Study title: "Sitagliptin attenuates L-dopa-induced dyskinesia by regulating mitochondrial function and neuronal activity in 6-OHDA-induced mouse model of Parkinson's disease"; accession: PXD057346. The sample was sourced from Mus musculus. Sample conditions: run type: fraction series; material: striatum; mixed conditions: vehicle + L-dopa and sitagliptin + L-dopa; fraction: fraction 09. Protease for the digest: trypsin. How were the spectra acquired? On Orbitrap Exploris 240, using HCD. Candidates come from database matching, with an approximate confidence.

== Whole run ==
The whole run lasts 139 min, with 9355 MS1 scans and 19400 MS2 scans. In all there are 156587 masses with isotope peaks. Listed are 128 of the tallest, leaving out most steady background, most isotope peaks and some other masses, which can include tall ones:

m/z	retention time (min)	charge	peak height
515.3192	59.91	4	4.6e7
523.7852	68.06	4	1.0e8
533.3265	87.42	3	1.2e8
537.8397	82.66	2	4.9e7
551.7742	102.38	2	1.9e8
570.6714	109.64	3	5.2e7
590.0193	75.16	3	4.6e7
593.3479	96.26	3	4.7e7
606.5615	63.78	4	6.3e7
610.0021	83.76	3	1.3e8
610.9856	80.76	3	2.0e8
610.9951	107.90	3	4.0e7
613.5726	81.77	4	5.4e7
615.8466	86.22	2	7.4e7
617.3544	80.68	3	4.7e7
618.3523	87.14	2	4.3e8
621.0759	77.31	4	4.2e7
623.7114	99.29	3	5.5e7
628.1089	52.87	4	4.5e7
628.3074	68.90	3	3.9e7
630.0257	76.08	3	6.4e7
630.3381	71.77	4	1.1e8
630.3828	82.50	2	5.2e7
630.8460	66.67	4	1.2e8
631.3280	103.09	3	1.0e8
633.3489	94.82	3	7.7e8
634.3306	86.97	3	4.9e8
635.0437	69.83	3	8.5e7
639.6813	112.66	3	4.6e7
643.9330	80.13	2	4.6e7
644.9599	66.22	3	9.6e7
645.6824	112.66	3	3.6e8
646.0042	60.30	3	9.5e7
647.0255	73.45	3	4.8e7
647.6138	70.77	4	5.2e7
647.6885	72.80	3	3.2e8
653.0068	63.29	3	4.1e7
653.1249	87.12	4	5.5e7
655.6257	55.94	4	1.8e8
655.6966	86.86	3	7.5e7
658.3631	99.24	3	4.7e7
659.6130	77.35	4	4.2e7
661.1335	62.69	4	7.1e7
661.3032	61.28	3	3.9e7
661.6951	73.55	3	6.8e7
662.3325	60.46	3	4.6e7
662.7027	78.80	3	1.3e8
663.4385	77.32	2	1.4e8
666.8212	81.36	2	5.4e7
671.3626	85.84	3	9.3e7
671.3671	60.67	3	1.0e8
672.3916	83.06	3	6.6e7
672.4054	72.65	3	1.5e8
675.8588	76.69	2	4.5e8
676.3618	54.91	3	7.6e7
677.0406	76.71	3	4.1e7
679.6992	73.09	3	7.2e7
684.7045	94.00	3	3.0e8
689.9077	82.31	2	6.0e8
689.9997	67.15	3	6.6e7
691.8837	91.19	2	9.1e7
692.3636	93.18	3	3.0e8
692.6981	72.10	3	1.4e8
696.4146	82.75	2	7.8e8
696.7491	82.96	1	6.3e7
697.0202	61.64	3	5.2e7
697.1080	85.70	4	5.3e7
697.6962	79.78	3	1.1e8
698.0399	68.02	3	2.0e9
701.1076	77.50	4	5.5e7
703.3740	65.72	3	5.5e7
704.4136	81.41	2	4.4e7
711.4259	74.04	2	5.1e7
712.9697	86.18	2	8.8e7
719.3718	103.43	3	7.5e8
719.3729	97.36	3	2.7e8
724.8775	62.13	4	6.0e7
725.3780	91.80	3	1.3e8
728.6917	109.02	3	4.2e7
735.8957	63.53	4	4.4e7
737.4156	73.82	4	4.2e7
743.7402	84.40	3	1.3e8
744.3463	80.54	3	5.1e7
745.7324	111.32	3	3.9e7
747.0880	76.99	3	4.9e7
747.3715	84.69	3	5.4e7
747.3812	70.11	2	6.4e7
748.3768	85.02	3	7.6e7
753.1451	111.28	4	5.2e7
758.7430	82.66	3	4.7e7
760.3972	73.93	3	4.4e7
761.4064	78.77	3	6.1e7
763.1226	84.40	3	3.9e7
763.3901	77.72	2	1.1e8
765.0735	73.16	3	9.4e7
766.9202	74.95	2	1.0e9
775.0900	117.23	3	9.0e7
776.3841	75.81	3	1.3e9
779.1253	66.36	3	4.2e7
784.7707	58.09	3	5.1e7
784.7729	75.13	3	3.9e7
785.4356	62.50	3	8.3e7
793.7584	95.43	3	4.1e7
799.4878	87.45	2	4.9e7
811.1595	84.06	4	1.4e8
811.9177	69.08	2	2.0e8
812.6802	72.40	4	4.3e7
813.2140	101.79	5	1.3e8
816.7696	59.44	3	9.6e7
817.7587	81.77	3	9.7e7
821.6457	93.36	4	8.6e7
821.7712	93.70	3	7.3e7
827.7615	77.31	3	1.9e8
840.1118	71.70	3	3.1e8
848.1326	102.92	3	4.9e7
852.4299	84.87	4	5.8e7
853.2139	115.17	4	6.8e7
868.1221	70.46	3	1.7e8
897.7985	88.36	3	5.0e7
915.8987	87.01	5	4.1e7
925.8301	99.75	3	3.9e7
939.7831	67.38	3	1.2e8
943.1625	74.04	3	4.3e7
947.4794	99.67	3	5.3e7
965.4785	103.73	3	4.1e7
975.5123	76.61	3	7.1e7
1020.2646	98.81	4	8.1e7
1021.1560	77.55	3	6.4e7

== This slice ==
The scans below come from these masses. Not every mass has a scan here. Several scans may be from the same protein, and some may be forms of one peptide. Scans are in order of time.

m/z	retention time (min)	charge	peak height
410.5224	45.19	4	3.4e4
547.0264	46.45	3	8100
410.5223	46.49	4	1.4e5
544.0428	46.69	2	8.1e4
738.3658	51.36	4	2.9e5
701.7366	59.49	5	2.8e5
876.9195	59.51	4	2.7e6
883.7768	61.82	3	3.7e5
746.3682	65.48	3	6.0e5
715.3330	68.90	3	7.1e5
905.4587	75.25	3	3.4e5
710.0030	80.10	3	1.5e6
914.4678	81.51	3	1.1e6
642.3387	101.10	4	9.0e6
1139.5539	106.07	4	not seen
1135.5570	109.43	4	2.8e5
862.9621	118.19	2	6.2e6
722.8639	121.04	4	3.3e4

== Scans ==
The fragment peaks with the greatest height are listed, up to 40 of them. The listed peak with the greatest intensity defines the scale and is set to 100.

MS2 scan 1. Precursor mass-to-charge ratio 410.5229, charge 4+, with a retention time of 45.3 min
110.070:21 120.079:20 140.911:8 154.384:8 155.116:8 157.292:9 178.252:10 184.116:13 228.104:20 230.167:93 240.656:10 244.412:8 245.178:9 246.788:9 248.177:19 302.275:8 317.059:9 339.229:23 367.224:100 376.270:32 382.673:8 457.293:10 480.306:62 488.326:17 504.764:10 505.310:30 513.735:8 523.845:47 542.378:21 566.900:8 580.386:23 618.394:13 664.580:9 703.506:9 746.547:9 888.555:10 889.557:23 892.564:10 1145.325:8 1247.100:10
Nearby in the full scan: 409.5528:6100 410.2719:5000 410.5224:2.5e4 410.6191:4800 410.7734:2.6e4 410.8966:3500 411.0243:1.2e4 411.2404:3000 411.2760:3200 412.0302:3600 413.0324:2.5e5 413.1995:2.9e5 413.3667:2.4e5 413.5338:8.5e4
Labelled peaks: {"y1": 376.27, "y2": 505.31, "y3": 618.39, "y4^2": 488.33, "y5^2": 523.85, "y6^2": 580.39, "b1": 367.22, "b1^2": 184.12, "b2": 480.31, "b2^2": 240.66, "a1": 339.23, "int(LAK(+229.16))": 542.38, "imm. H": 110.07, "tag ion": 230.17}
Peptide: (+229.16)-HILAK(+229.16)LEK(+229.16) (0.99)

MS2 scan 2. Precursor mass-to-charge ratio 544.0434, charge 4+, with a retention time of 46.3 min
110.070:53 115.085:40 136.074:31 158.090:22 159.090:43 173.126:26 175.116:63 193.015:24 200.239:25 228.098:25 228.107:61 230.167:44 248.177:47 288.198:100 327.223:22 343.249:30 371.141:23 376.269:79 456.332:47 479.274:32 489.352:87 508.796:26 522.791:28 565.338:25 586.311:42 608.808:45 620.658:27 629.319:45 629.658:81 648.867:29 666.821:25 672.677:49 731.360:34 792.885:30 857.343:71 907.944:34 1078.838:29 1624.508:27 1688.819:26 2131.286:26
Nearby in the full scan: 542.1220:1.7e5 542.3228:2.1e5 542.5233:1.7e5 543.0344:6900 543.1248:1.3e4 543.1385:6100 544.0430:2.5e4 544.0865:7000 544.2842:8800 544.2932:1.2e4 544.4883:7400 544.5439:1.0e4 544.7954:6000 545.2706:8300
Labelled peaks: {"y1": 175.12, "y2": 288.20, "y6": 731.36, "y10^2": 608.81, "b1": 343.25, "b2": 456.33, "b6^2": 479.27, "b7^2": 522.79, "b13^3": 586.31, "b14^3": 629.32, "y1-17": 158.09, "b9-17^2": 648.87, "tag ion": 230.17, "b14^3+i": 629.66}
Peptide: (+229.16)-LLTERDSLREANEELR (0.98)

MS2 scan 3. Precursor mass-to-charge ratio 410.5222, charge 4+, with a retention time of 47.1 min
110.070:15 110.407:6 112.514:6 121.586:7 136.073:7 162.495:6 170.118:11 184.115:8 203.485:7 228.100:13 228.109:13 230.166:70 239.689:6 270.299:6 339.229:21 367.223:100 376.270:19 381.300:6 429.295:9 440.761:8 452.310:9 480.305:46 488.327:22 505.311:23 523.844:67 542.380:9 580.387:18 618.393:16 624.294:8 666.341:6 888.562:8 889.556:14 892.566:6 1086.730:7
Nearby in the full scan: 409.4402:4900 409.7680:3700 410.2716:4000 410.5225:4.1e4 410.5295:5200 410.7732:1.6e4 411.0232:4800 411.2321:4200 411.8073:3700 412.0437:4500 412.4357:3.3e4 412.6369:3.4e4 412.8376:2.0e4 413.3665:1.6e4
Same precursor as scan 1, but 2 min later. Recurring here: scan 1's b1^2, b2, y1, y2, y3, y4^2, y5^2 and y6^2.
Labelled peaks: {"y1": 376.27, "y2": 505.31, "y3": 618.39, "y4^2": 488.33, "y5^2": 523.84, "y6^2": 580.39, "b1": 367.22, "b1^2": 184.12, "b2": 480.31, "a1": 339.23, "a2": 452.31, "int(AK(+229.16))": 429.30, "int(LAK(+229.16))": 542.38, "imm. H": 110.07, "tag ion": 230.17}
Peptide: (+229.16)-HILAK(+229.16)LEK(+229.16) (0.99)

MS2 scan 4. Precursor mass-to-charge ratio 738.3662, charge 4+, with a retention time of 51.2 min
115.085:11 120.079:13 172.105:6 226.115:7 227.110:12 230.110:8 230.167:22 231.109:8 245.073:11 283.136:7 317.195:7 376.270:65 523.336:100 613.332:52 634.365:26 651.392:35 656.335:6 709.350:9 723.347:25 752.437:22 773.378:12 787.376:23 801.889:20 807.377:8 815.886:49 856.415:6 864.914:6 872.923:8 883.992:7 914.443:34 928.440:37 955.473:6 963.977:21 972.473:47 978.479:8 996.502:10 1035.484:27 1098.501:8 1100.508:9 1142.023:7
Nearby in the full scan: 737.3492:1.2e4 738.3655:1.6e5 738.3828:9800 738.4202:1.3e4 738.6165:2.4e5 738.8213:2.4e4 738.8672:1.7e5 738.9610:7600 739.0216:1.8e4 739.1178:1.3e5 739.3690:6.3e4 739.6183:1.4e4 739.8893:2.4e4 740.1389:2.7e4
Labelled peaks: {"y1": 376.27, "y2": 523.34, "y3": 651.39, "y4": 752.44, "y6": 996.50, "b3^2": 172.11, "b6": 613.33, "b9": 972.47, "b13^2": 723.35, "b14^2": 787.38, "b15^2": 815.89, "b17^2": 928.44, "b19^2": 1035.48, "y3-17": 634.37, "b2-17": 227.11, "b15-17^2": 807.38, "b21-17^2": 1142.02, "int(PQ)": 226.12, "int(TQ)": 230.11, "int(DE)": 245.07, "int(QGP)": 283.14, "imm. F": 120.08, "tag ion": 230.17}
Peptide: SRVVGNPFDSRTEQGPQVDETQFK(+229.16) (0.99)

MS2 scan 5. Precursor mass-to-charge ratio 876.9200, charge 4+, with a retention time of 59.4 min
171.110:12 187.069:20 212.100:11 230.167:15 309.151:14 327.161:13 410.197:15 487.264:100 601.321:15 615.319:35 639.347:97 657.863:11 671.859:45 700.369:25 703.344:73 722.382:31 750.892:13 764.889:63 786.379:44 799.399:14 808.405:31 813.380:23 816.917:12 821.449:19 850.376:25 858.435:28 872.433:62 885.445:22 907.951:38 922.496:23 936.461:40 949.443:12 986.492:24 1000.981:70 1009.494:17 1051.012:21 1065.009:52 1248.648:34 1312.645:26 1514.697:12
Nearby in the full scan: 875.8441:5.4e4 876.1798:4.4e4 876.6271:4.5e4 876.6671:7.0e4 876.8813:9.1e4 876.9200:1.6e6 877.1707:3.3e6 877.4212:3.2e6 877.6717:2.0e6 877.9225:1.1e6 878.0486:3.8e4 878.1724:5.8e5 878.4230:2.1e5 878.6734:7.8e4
Labelled peaks: {"y6": 703.34, "y7": 850.38, "y8": 949.44, "b3": 487.26, "b7": 813.38, "b10^2": 615.32, "b11^2": 671.86, "b12^2": 700.37, "b13^2": 764.89, "b14^2": 808.41, "b15^2": 872.43, "b16^2": 907.95, "b17^2": 936.46, "b18^2": 1000.98, "b19^2": 1065.01, "y6-64": 639.35, "y7-64": 786.38, "y8-64": 885.45, "y9-64": 986.49, "y12-64": 1312.65, "b14-18^2": 799.40, "int(IG)": 171.11, "int(AD)": 187.07, "int(GPG)": 212.10, "int(QPT-18)": 309.15, "int(QPT)": 327.16, "tag ion": 230.17}
Peptide: (+229.16)-AADGPGDRFIIGESQAGEQPTQTVM(+15.99)PGQVM(+15.99)R (0.99)

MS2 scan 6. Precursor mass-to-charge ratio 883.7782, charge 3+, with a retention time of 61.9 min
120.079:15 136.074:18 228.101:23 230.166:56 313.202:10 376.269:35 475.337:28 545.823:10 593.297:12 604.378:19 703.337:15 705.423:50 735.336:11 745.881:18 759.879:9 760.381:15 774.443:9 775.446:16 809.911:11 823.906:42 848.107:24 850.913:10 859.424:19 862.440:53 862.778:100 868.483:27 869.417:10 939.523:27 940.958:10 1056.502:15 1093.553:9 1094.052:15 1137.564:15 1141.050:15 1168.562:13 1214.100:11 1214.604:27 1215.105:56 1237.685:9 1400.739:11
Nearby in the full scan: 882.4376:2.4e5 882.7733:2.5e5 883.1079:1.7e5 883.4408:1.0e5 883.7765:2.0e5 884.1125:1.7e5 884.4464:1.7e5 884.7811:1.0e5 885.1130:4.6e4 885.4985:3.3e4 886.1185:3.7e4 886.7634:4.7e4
Labelled peaks: {"y1": 376.27, "y2": 475.34, "y3": 604.38, "y4": 705.42, "y5": 868.48, "y6": 939.52, "y9": 1237.69, "y10": 1400.74, "y18^2": 1093.55, "b12^2": 735.34, "p-64^3": 862.44, "imm. Y": 136.07, "tag ion": 230.17, "p-64^3+i": 862.78, "y18^2+i": 1094.05}
Peptide: (+229.16)-M(+15.99)SGSGRELGEYGLQAYTEVK(+229.16) (0.99)

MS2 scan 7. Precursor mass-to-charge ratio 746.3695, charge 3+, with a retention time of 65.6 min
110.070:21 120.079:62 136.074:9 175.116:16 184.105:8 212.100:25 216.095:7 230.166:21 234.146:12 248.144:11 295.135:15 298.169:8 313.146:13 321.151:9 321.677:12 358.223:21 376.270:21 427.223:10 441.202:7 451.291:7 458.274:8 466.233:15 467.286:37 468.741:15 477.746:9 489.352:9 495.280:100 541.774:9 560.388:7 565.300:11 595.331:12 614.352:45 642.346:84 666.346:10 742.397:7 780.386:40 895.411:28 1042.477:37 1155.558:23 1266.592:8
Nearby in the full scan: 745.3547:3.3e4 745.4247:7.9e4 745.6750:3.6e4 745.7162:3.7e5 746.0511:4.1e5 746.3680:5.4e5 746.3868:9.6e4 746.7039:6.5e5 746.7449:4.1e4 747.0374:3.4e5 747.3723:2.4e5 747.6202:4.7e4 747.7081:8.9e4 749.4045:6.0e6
Labelled peaks: {"y1": 175.12, "y4": 466.23, "y5": 565.30, "y6": 666.35, "y7": 780.39, "y8": 895.41, "y9": 1042.48, "y10": 1155.56, "b2": 358.22, "b3": 495.28, "b3^2": 248.14, "b4": 642.35, "b4^2": 321.68, "b6^2": 427.22, "b7^2": 477.75, "b8^2": 541.77, "y2-17": 321.15, "y11-17": 1266.59, "b7-18^2": 468.74, "a3": 467.29, "a4": 614.35, "int(PN-28)": 184.11, "int(PN)": 212.10, "int(NT)": 216.10, "int(PNT-18)": 295.14, "int(PNT)": 313.15, "int(PNTQ)": 441.20, "imm. H": 110.07, "imm. F": 120.08, "imm. Y": 136.07, "tag ion": 230.17}
Peptide: (+229.16)-AGHFPNTQLFDNTVGAYR (0.99)

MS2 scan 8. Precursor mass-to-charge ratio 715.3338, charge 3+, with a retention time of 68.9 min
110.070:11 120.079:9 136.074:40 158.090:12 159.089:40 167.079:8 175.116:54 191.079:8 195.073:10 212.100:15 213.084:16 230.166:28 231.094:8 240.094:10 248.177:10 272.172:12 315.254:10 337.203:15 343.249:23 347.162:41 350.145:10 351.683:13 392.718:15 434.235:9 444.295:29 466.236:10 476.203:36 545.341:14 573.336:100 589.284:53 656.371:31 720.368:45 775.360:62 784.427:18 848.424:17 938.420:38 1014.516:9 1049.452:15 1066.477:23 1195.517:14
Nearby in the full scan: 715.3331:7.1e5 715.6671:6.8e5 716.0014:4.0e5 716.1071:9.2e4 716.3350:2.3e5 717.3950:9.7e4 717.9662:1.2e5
Labelled peaks: {"y1": 175.12, "y3": 347.16, "y4": 476.20, "y5": 589.28, "y6": 775.36, "y7": 938.42, "y8": 1066.48, "y9": 1195.52, "b1": 343.25, "b2": 444.30, "b3": 573.34, "b4": 720.37, "b5": 848.42, "y1-17": 158.09, "y8-17": 1049.45, "b4-64": 656.37, "b5-64": 784.43, "b7-64": 1014.52, "a1": 315.25, "a3": 545.34, "int(TE-18)": 213.08, "int(TE)": 231.09, "int(YW)": 350.15, "imm. Y": 136.07, "imm. W": 159.09, "tag ion": 230.17}
Peptide: (+229.16)-LTEM(+15.99)QTEQYWIEGDR (0.99)

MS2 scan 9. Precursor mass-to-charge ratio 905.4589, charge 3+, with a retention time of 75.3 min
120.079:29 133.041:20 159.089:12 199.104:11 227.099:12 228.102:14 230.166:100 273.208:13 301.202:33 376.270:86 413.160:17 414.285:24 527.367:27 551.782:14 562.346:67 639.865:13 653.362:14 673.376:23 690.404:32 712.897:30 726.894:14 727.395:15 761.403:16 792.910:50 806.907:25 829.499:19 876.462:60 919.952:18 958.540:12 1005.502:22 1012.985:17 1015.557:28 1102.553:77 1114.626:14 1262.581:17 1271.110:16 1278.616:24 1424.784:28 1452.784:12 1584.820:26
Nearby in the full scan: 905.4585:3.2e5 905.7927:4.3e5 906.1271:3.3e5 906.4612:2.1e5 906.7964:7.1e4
Labelled peaks: {"y1": 376.27, "y2": 562.35, "y3": 690.40, "y5": 876.46, "y6": 1005.50, "y7": 1102.55, "y7^2": 551.78, "y8": 1262.58, "b1": 301.20, "b2": 414.29, "b3": 527.37, "b10^2": 653.36, "b11": 1452.78, "b11^2": 726.89, "b12^2": 806.91, "b14^2": 919.95, "b16^2": 1012.99, "y3-17": 673.38, "b5-17": 829.50, "b6-17": 958.54, "b7-17": 1015.56, "b8-17": 1114.63, "a1": 273.21, "a11": 1424.78, "int(PE-28)": 199.10, "int(PE)": 227.10, "int(PEGE)": 413.16, "imm. F": 120.08, "imm. C(cam)": 133.04, "imm. W": 159.09, "tag ion": 230.17, "b11^2+i": 727.40}
Peptide: (+229.16)-ALLYREGVSSFC(+57.02)PEGEQWK(+229.16) (0.99)

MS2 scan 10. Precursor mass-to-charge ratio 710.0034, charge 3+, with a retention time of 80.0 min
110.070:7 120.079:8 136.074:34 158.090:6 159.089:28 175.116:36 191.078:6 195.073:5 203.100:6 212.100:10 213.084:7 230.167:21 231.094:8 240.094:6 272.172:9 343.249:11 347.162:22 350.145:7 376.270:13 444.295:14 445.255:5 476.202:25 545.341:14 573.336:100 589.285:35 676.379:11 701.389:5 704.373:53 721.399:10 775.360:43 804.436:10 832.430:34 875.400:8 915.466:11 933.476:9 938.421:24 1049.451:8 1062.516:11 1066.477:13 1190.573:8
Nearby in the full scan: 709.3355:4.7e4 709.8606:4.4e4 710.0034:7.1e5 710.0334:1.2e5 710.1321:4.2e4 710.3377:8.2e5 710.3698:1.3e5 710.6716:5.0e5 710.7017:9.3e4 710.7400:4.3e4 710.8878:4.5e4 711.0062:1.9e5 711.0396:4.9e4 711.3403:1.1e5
Compared with scan 8, this peptide measures about 15.99 Da lighter. Recurring here: that scan's b3, y1, y3, y4, y5, y6, y7 and y8. Moved by the same mass: that scan's b4 to 704.37, b5 to 832.43.
Labelled peaks: {"y1": 175.12, "y3": 347.16, "y4": 476.20, "y5": 589.29, "y6": 775.36, "y7": 938.42, "y8": 1066.48, "b1": 343.25, "b2": 444.30, "b3": 573.34, "b4": 704.37, "b5": 832.43, "b6": 933.48, "b7": 1062.52, "b8": 1190.57, "y1-17": 158.09, "y8-17": 1049.45, "b6-18": 915.47, "a3": 545.34, "a4": 676.38, "a5": 804.44, "int(TE-28)": 203.10, "int(TE-18)": 213.08, "int(TE)": 231.09, "int(YW)": 350.15, "imm. Y": 136.07, "imm. W": 159.09, "tag ion": 230.17}
Peptide: (+229.16)-LTEMQTEQYWIEGDR (0.99)

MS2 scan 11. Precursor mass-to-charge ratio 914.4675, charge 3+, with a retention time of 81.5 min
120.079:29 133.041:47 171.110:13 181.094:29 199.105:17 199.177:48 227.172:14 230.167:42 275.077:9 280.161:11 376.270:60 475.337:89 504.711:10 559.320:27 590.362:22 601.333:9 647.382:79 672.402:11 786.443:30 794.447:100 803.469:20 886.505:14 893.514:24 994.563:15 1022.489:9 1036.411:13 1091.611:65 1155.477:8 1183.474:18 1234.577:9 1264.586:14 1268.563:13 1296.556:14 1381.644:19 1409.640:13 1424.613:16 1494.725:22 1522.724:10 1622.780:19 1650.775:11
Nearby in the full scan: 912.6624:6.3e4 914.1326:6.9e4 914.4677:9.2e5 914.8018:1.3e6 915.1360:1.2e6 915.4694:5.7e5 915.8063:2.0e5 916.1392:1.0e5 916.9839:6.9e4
Labelled peaks: {"y1": 376.27, "y2": 475.34, "y3": 590.36, "y4": 647.38, "y5": 794.45, "y6": 893.51, "y7": 994.56, "y8": 1091.61, "b2": 227.17, "b14": 1409.64, "b15": 1522.72, "b16": 1650.78, "y9-18^2": 601.33, "a2": 199.18, "a14": 1381.64, "a15": 1494.73, "a16": 1622.78, "int(PT-28)": 171.11, "int(PT-18)": 181.09, "int(PT)": 199.11, "int(C(+57.02)GG)": 275.08, "imm. F": 120.08, "imm. C(cam)": 133.04, "tag ion": 230.17}
Peptide: LLC(+57.02)GGGAAADRGYFIQPTVFGDVK(+229.16) (0.90)

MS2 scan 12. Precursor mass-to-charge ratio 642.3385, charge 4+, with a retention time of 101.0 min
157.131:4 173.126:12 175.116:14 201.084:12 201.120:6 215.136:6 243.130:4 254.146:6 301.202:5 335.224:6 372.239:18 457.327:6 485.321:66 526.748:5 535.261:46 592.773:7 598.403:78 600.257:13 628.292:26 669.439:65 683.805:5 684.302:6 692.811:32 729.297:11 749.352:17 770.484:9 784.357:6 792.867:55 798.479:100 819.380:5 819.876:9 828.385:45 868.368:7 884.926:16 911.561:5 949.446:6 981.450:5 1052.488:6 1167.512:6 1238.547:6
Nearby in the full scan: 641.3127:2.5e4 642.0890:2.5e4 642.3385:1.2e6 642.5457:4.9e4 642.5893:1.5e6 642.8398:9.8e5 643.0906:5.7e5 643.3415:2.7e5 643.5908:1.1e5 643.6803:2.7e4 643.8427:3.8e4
Labelled peaks: {"y1": 175.12, "y4": 600.26, "y5": 729.30, "y8^2": 535.26, "y9^2": 592.77, "y10^2": 628.29, "y11^2": 692.81, "y12^2": 749.35, "y13^2": 792.87, "y14^2": 828.39, "y15^2": 884.93, "y16^2": 949.45, "b1": 301.20, "b2": 372.24, "b3": 485.32, "b4": 598.40, "b5": 669.44, "b6": 798.48, "b7": 911.56, "y6-17": 868.37, "y7-17": 981.45, "y8-17": 1052.49, "y8-17^2": 526.75, "y9-17": 1167.51, "y10-17": 1238.55, "y11-18^2": 683.81, "y11-17^2": 684.30, "y13-17^2": 784.36, "y14-18^2": 819.38, "y14-17^2": 819.88, "a3": 457.33, "a6": 770.48, "int(SL-28)": 173.13, "int(AE)": 201.08, "int(SL)": 201.12, "int(EL-28)": 215.14, "int(EL)": 243.13}
Peptide: (+229.16)-AALLAELASLEADALREHC(+57.02)QR (0.99)

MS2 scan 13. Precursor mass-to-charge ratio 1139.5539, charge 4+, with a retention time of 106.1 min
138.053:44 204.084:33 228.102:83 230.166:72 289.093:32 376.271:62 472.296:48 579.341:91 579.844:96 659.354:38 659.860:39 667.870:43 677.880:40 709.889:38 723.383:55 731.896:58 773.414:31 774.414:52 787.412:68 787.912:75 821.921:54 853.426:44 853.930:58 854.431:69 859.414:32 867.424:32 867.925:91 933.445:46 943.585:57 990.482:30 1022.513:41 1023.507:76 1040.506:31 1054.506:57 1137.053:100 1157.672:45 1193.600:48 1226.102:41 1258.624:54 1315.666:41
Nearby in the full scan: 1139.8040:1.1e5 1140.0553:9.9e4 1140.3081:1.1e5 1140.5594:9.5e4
Labelled peaks: {"y1": 376.27, "y16^2": 1054.51, "b4": 943.59, "b4^2": 472.30, "b6": 1157.67, "b6^2": 579.34, "b7^2": 659.35, "b8^2": 723.38, "b9^2": 787.41, "b10^2": 867.42, "y16-64^2": 1022.51, "tag ion": 230.17, "b6^2+i": 579.84, "b7^2+i": 659.86, "b9^2+i": 787.91}
Peptide: (+229.16)-K(+229.16)QVEVDC(+57.02)QQC(+57.02)MLEILDTAGTEQFTAMRDLYM(+15.99)K(+229.16) (0.65) / (+229.16)-K(+229.16)QVEVDC(+57.02)QQC(+57.02)MLEILDTAGTEQFTAM(+15.99)RDLYMK(+229.16) (0.20)

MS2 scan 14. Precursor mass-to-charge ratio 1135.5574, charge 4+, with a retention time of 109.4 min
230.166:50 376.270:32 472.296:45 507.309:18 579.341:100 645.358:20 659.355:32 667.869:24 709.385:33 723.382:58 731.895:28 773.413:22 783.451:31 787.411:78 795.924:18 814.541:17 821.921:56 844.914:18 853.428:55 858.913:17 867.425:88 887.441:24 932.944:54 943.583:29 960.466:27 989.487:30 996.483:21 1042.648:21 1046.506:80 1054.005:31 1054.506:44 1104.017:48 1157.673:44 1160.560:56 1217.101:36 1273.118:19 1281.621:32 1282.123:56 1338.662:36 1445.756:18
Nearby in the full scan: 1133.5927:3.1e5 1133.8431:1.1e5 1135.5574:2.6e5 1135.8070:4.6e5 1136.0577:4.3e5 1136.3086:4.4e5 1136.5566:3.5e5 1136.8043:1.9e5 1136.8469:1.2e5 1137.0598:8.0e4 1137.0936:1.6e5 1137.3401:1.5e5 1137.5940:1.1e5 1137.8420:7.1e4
Labelled peaks: {"y1": 376.27, "y2": 507.31, "y4": 783.45, "y14^2": 960.47, "y16^2": 1046.51, "y17^2": 1104.02, "y18^2": 1160.56, "y19^2": 1217.10, "y20^2": 1281.62, "b3": 814.54, "b4": 943.58, "b4^2": 472.30, "b5": 1042.65, "b6": 1157.67, "b6^2": 579.34, "b7^2": 659.36, "b8": 1445.76, "b8^2": 723.38, "b9^2": 787.41, "b10^2": 867.43, "b11^2": 932.94, "b12^2": 989.49, "b13^2": 1054.01, "y20-17^2": 1273.12, "b10-17^2": 858.91, "tag ion": 230.17, "b13^2+i": 1054.51, "y20^2+i": 1282.12}
Peptide: (+229.16)-K(+229.16)QVEVDC(+57.02)QQC(+57.02)MLEILDTAGTEQFTAMRDLYMK(+229.16) (0.99)

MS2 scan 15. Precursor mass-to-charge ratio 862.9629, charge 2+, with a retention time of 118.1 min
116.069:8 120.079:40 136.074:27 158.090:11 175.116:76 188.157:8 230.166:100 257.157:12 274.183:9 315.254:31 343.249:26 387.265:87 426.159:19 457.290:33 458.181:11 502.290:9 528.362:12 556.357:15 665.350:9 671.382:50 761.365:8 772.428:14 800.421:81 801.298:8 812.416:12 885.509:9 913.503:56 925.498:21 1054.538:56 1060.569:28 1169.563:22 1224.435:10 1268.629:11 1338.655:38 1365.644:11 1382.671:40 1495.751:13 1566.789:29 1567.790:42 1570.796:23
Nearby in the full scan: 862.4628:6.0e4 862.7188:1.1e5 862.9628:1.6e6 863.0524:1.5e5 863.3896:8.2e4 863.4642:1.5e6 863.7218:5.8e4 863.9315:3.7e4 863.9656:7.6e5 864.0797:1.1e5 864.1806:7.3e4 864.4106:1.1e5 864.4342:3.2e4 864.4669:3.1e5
Labelled peaks: {"y1": 175.12, "y2": 274.18, "y3": 387.27, "y4": 502.29, "y5": 665.35, "y6": 812.42, "y7": 925.50, "y8": 1054.54, "y9": 1169.56, "y10": 1268.63, "y11": 1382.67, "b1": 343.25, "b2": 457.29, "b3": 556.36, "b4": 671.38, "b5": 800.42, "b6": 913.50, "b7": 1060.57, "b9": 1338.66, "y1-17": 158.09, "y2-17": 257.16, "y11-17": 1365.64, "a1": 315.25, "a3": 528.36, "a5": 772.43, "a6": 885.51, "int(FYD)": 426.16, "int(NVN(+0.98)E)": 458.18, "imm. F": 120.08, "imm. Y": 136.07, "tag ion": 230.17}
Peptide: (+229.16)-INVN(+0.98)EIFYDLVR (0.99)

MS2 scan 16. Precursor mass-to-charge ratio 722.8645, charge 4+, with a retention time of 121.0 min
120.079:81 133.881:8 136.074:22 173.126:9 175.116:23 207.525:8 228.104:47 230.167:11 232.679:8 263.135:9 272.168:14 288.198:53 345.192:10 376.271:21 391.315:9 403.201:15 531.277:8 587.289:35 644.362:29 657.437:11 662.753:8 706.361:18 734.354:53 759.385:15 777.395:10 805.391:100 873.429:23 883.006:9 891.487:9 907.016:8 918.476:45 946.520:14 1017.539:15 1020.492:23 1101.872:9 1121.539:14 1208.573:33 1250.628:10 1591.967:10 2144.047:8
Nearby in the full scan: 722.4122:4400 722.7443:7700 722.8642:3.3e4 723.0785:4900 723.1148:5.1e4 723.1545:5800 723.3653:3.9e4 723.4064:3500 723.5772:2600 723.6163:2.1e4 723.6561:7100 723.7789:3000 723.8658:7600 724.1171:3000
Labelled peaks: {"y1": 175.12, "y2": 288.20, "y4": 531.28, "y5": 644.36, "y6": 759.39, "y7": 873.43, "y8": 1020.49, "y9": 1121.54, "y10": 1208.57, "b1": 345.19, "b4": 587.29, "b5": 734.35, "b6": 805.39, "b7": 918.48, "b8": 1017.54, "a5": 706.36, "a6": 777.40, "int(VY)": 263.14, "imm. F": 120.08, "imm. Y": 136.07, "tag ion": 230.17}
Peptide: (+229.16)-N(+0.98)GQGFALVYSITAQSTFNDLQDLR (0.98)

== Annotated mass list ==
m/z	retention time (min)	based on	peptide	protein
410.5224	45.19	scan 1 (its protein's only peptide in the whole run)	(+229.16)-HILAK(+229.16)LEK(+229.16)	Pum1 (or a close relative) (rests on one peptide)
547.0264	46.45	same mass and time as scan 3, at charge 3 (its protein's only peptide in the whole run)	(+229.16)-HILAK(+229.16)LEK(+229.16)	Pum1 (or a close relative) (rests on one peptide)
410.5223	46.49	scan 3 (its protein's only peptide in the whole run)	(+229.16)-HILAK(+229.16)LEK(+229.16)	Pum1 (or a close relative) (rests on one peptide)
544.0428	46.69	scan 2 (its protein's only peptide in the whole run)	(+229.16)-LLTERDSLREANEELR	Hook2 (rests on one peptide)
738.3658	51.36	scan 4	SRVVGNPFDSRTEQGPQVDETQFK(+229.16)	Aldh2
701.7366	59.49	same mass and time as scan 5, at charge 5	(+229.16)-AADGPGDRFIIGESQAGEQPTQTVM(+15.99)PGQVM(+15.99)R	Gphn
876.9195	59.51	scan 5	(+229.16)-AADGPGDRFIIGESQAGEQPTQTVM(+15.99)PGQVM(+15.99)R	Gphn
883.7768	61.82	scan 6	(+229.16)-M(+15.99)SGSGRELGEYGLQAYTEVK(+229.16)	Aldh2
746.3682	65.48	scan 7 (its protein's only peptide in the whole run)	(+229.16)-AGHFPNTQLFDNTVGAYR	Tmem223 (rests on one peptide)
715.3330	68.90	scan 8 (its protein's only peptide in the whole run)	(+229.16)-LTEM(+15.99)QTEQYWIEGDR	Afg1l (rests on one peptide)
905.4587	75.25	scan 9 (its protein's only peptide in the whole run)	(+229.16)-ALLYREGVSSFC(+57.02)PEGEQWK(+229.16)	Tecpr2 (rests on one peptide)
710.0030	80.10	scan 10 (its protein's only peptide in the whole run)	(+229.16)-LTEMQTEQYWIEGDR	Afg1l (rests on one peptide)
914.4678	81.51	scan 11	LLC(+57.02)GGGAAADRGYFIQPTVFGDVK(+229.16)	Aldh2
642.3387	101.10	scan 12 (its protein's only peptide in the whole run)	(+229.16)-AALLAELASLEADALREHC(+57.02)QR	Uap1l1 (rests on one peptide)
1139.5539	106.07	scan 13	(+229.16)-K(+229.16)QVEVDC(+57.02)QQC(+57.02)MLEILDTAGTEQFTAMRDLYM(+15.99)K(+229.16) (site uncertain)	Rap1a
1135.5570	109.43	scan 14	(+229.16)-K(+229.16)QVEVDC(+57.02)QQC(+57.02)MLEILDTAGTEQFTAMRDLYMK(+229.16)	Rap1a
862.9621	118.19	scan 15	(+229.16)-INVN(+0.98)EIFYDLVR	Rap1a (or a close relative)
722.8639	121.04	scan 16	(+229.16)-N(+0.98)GQGFALVYSITAQSTFNDLQDLR	Rap1a (or a close relative)

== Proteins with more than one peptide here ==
- Scans 4, 6 and 11: 3 peptides of Aldehyde dehydrogenase, mitochondrial (Aldh2, P47738). These scans cover residues 347-370, 386-409 and 489-508 of its 519 residues.
- Scans 13, 14, 15 and 16: 3 peptides of Ras-related protein Rap-1A (Rap1a, P62835). These scans cover residues 42-97 and 152-163 of its 184 residues. 2 of the peptides could also come from a close relative.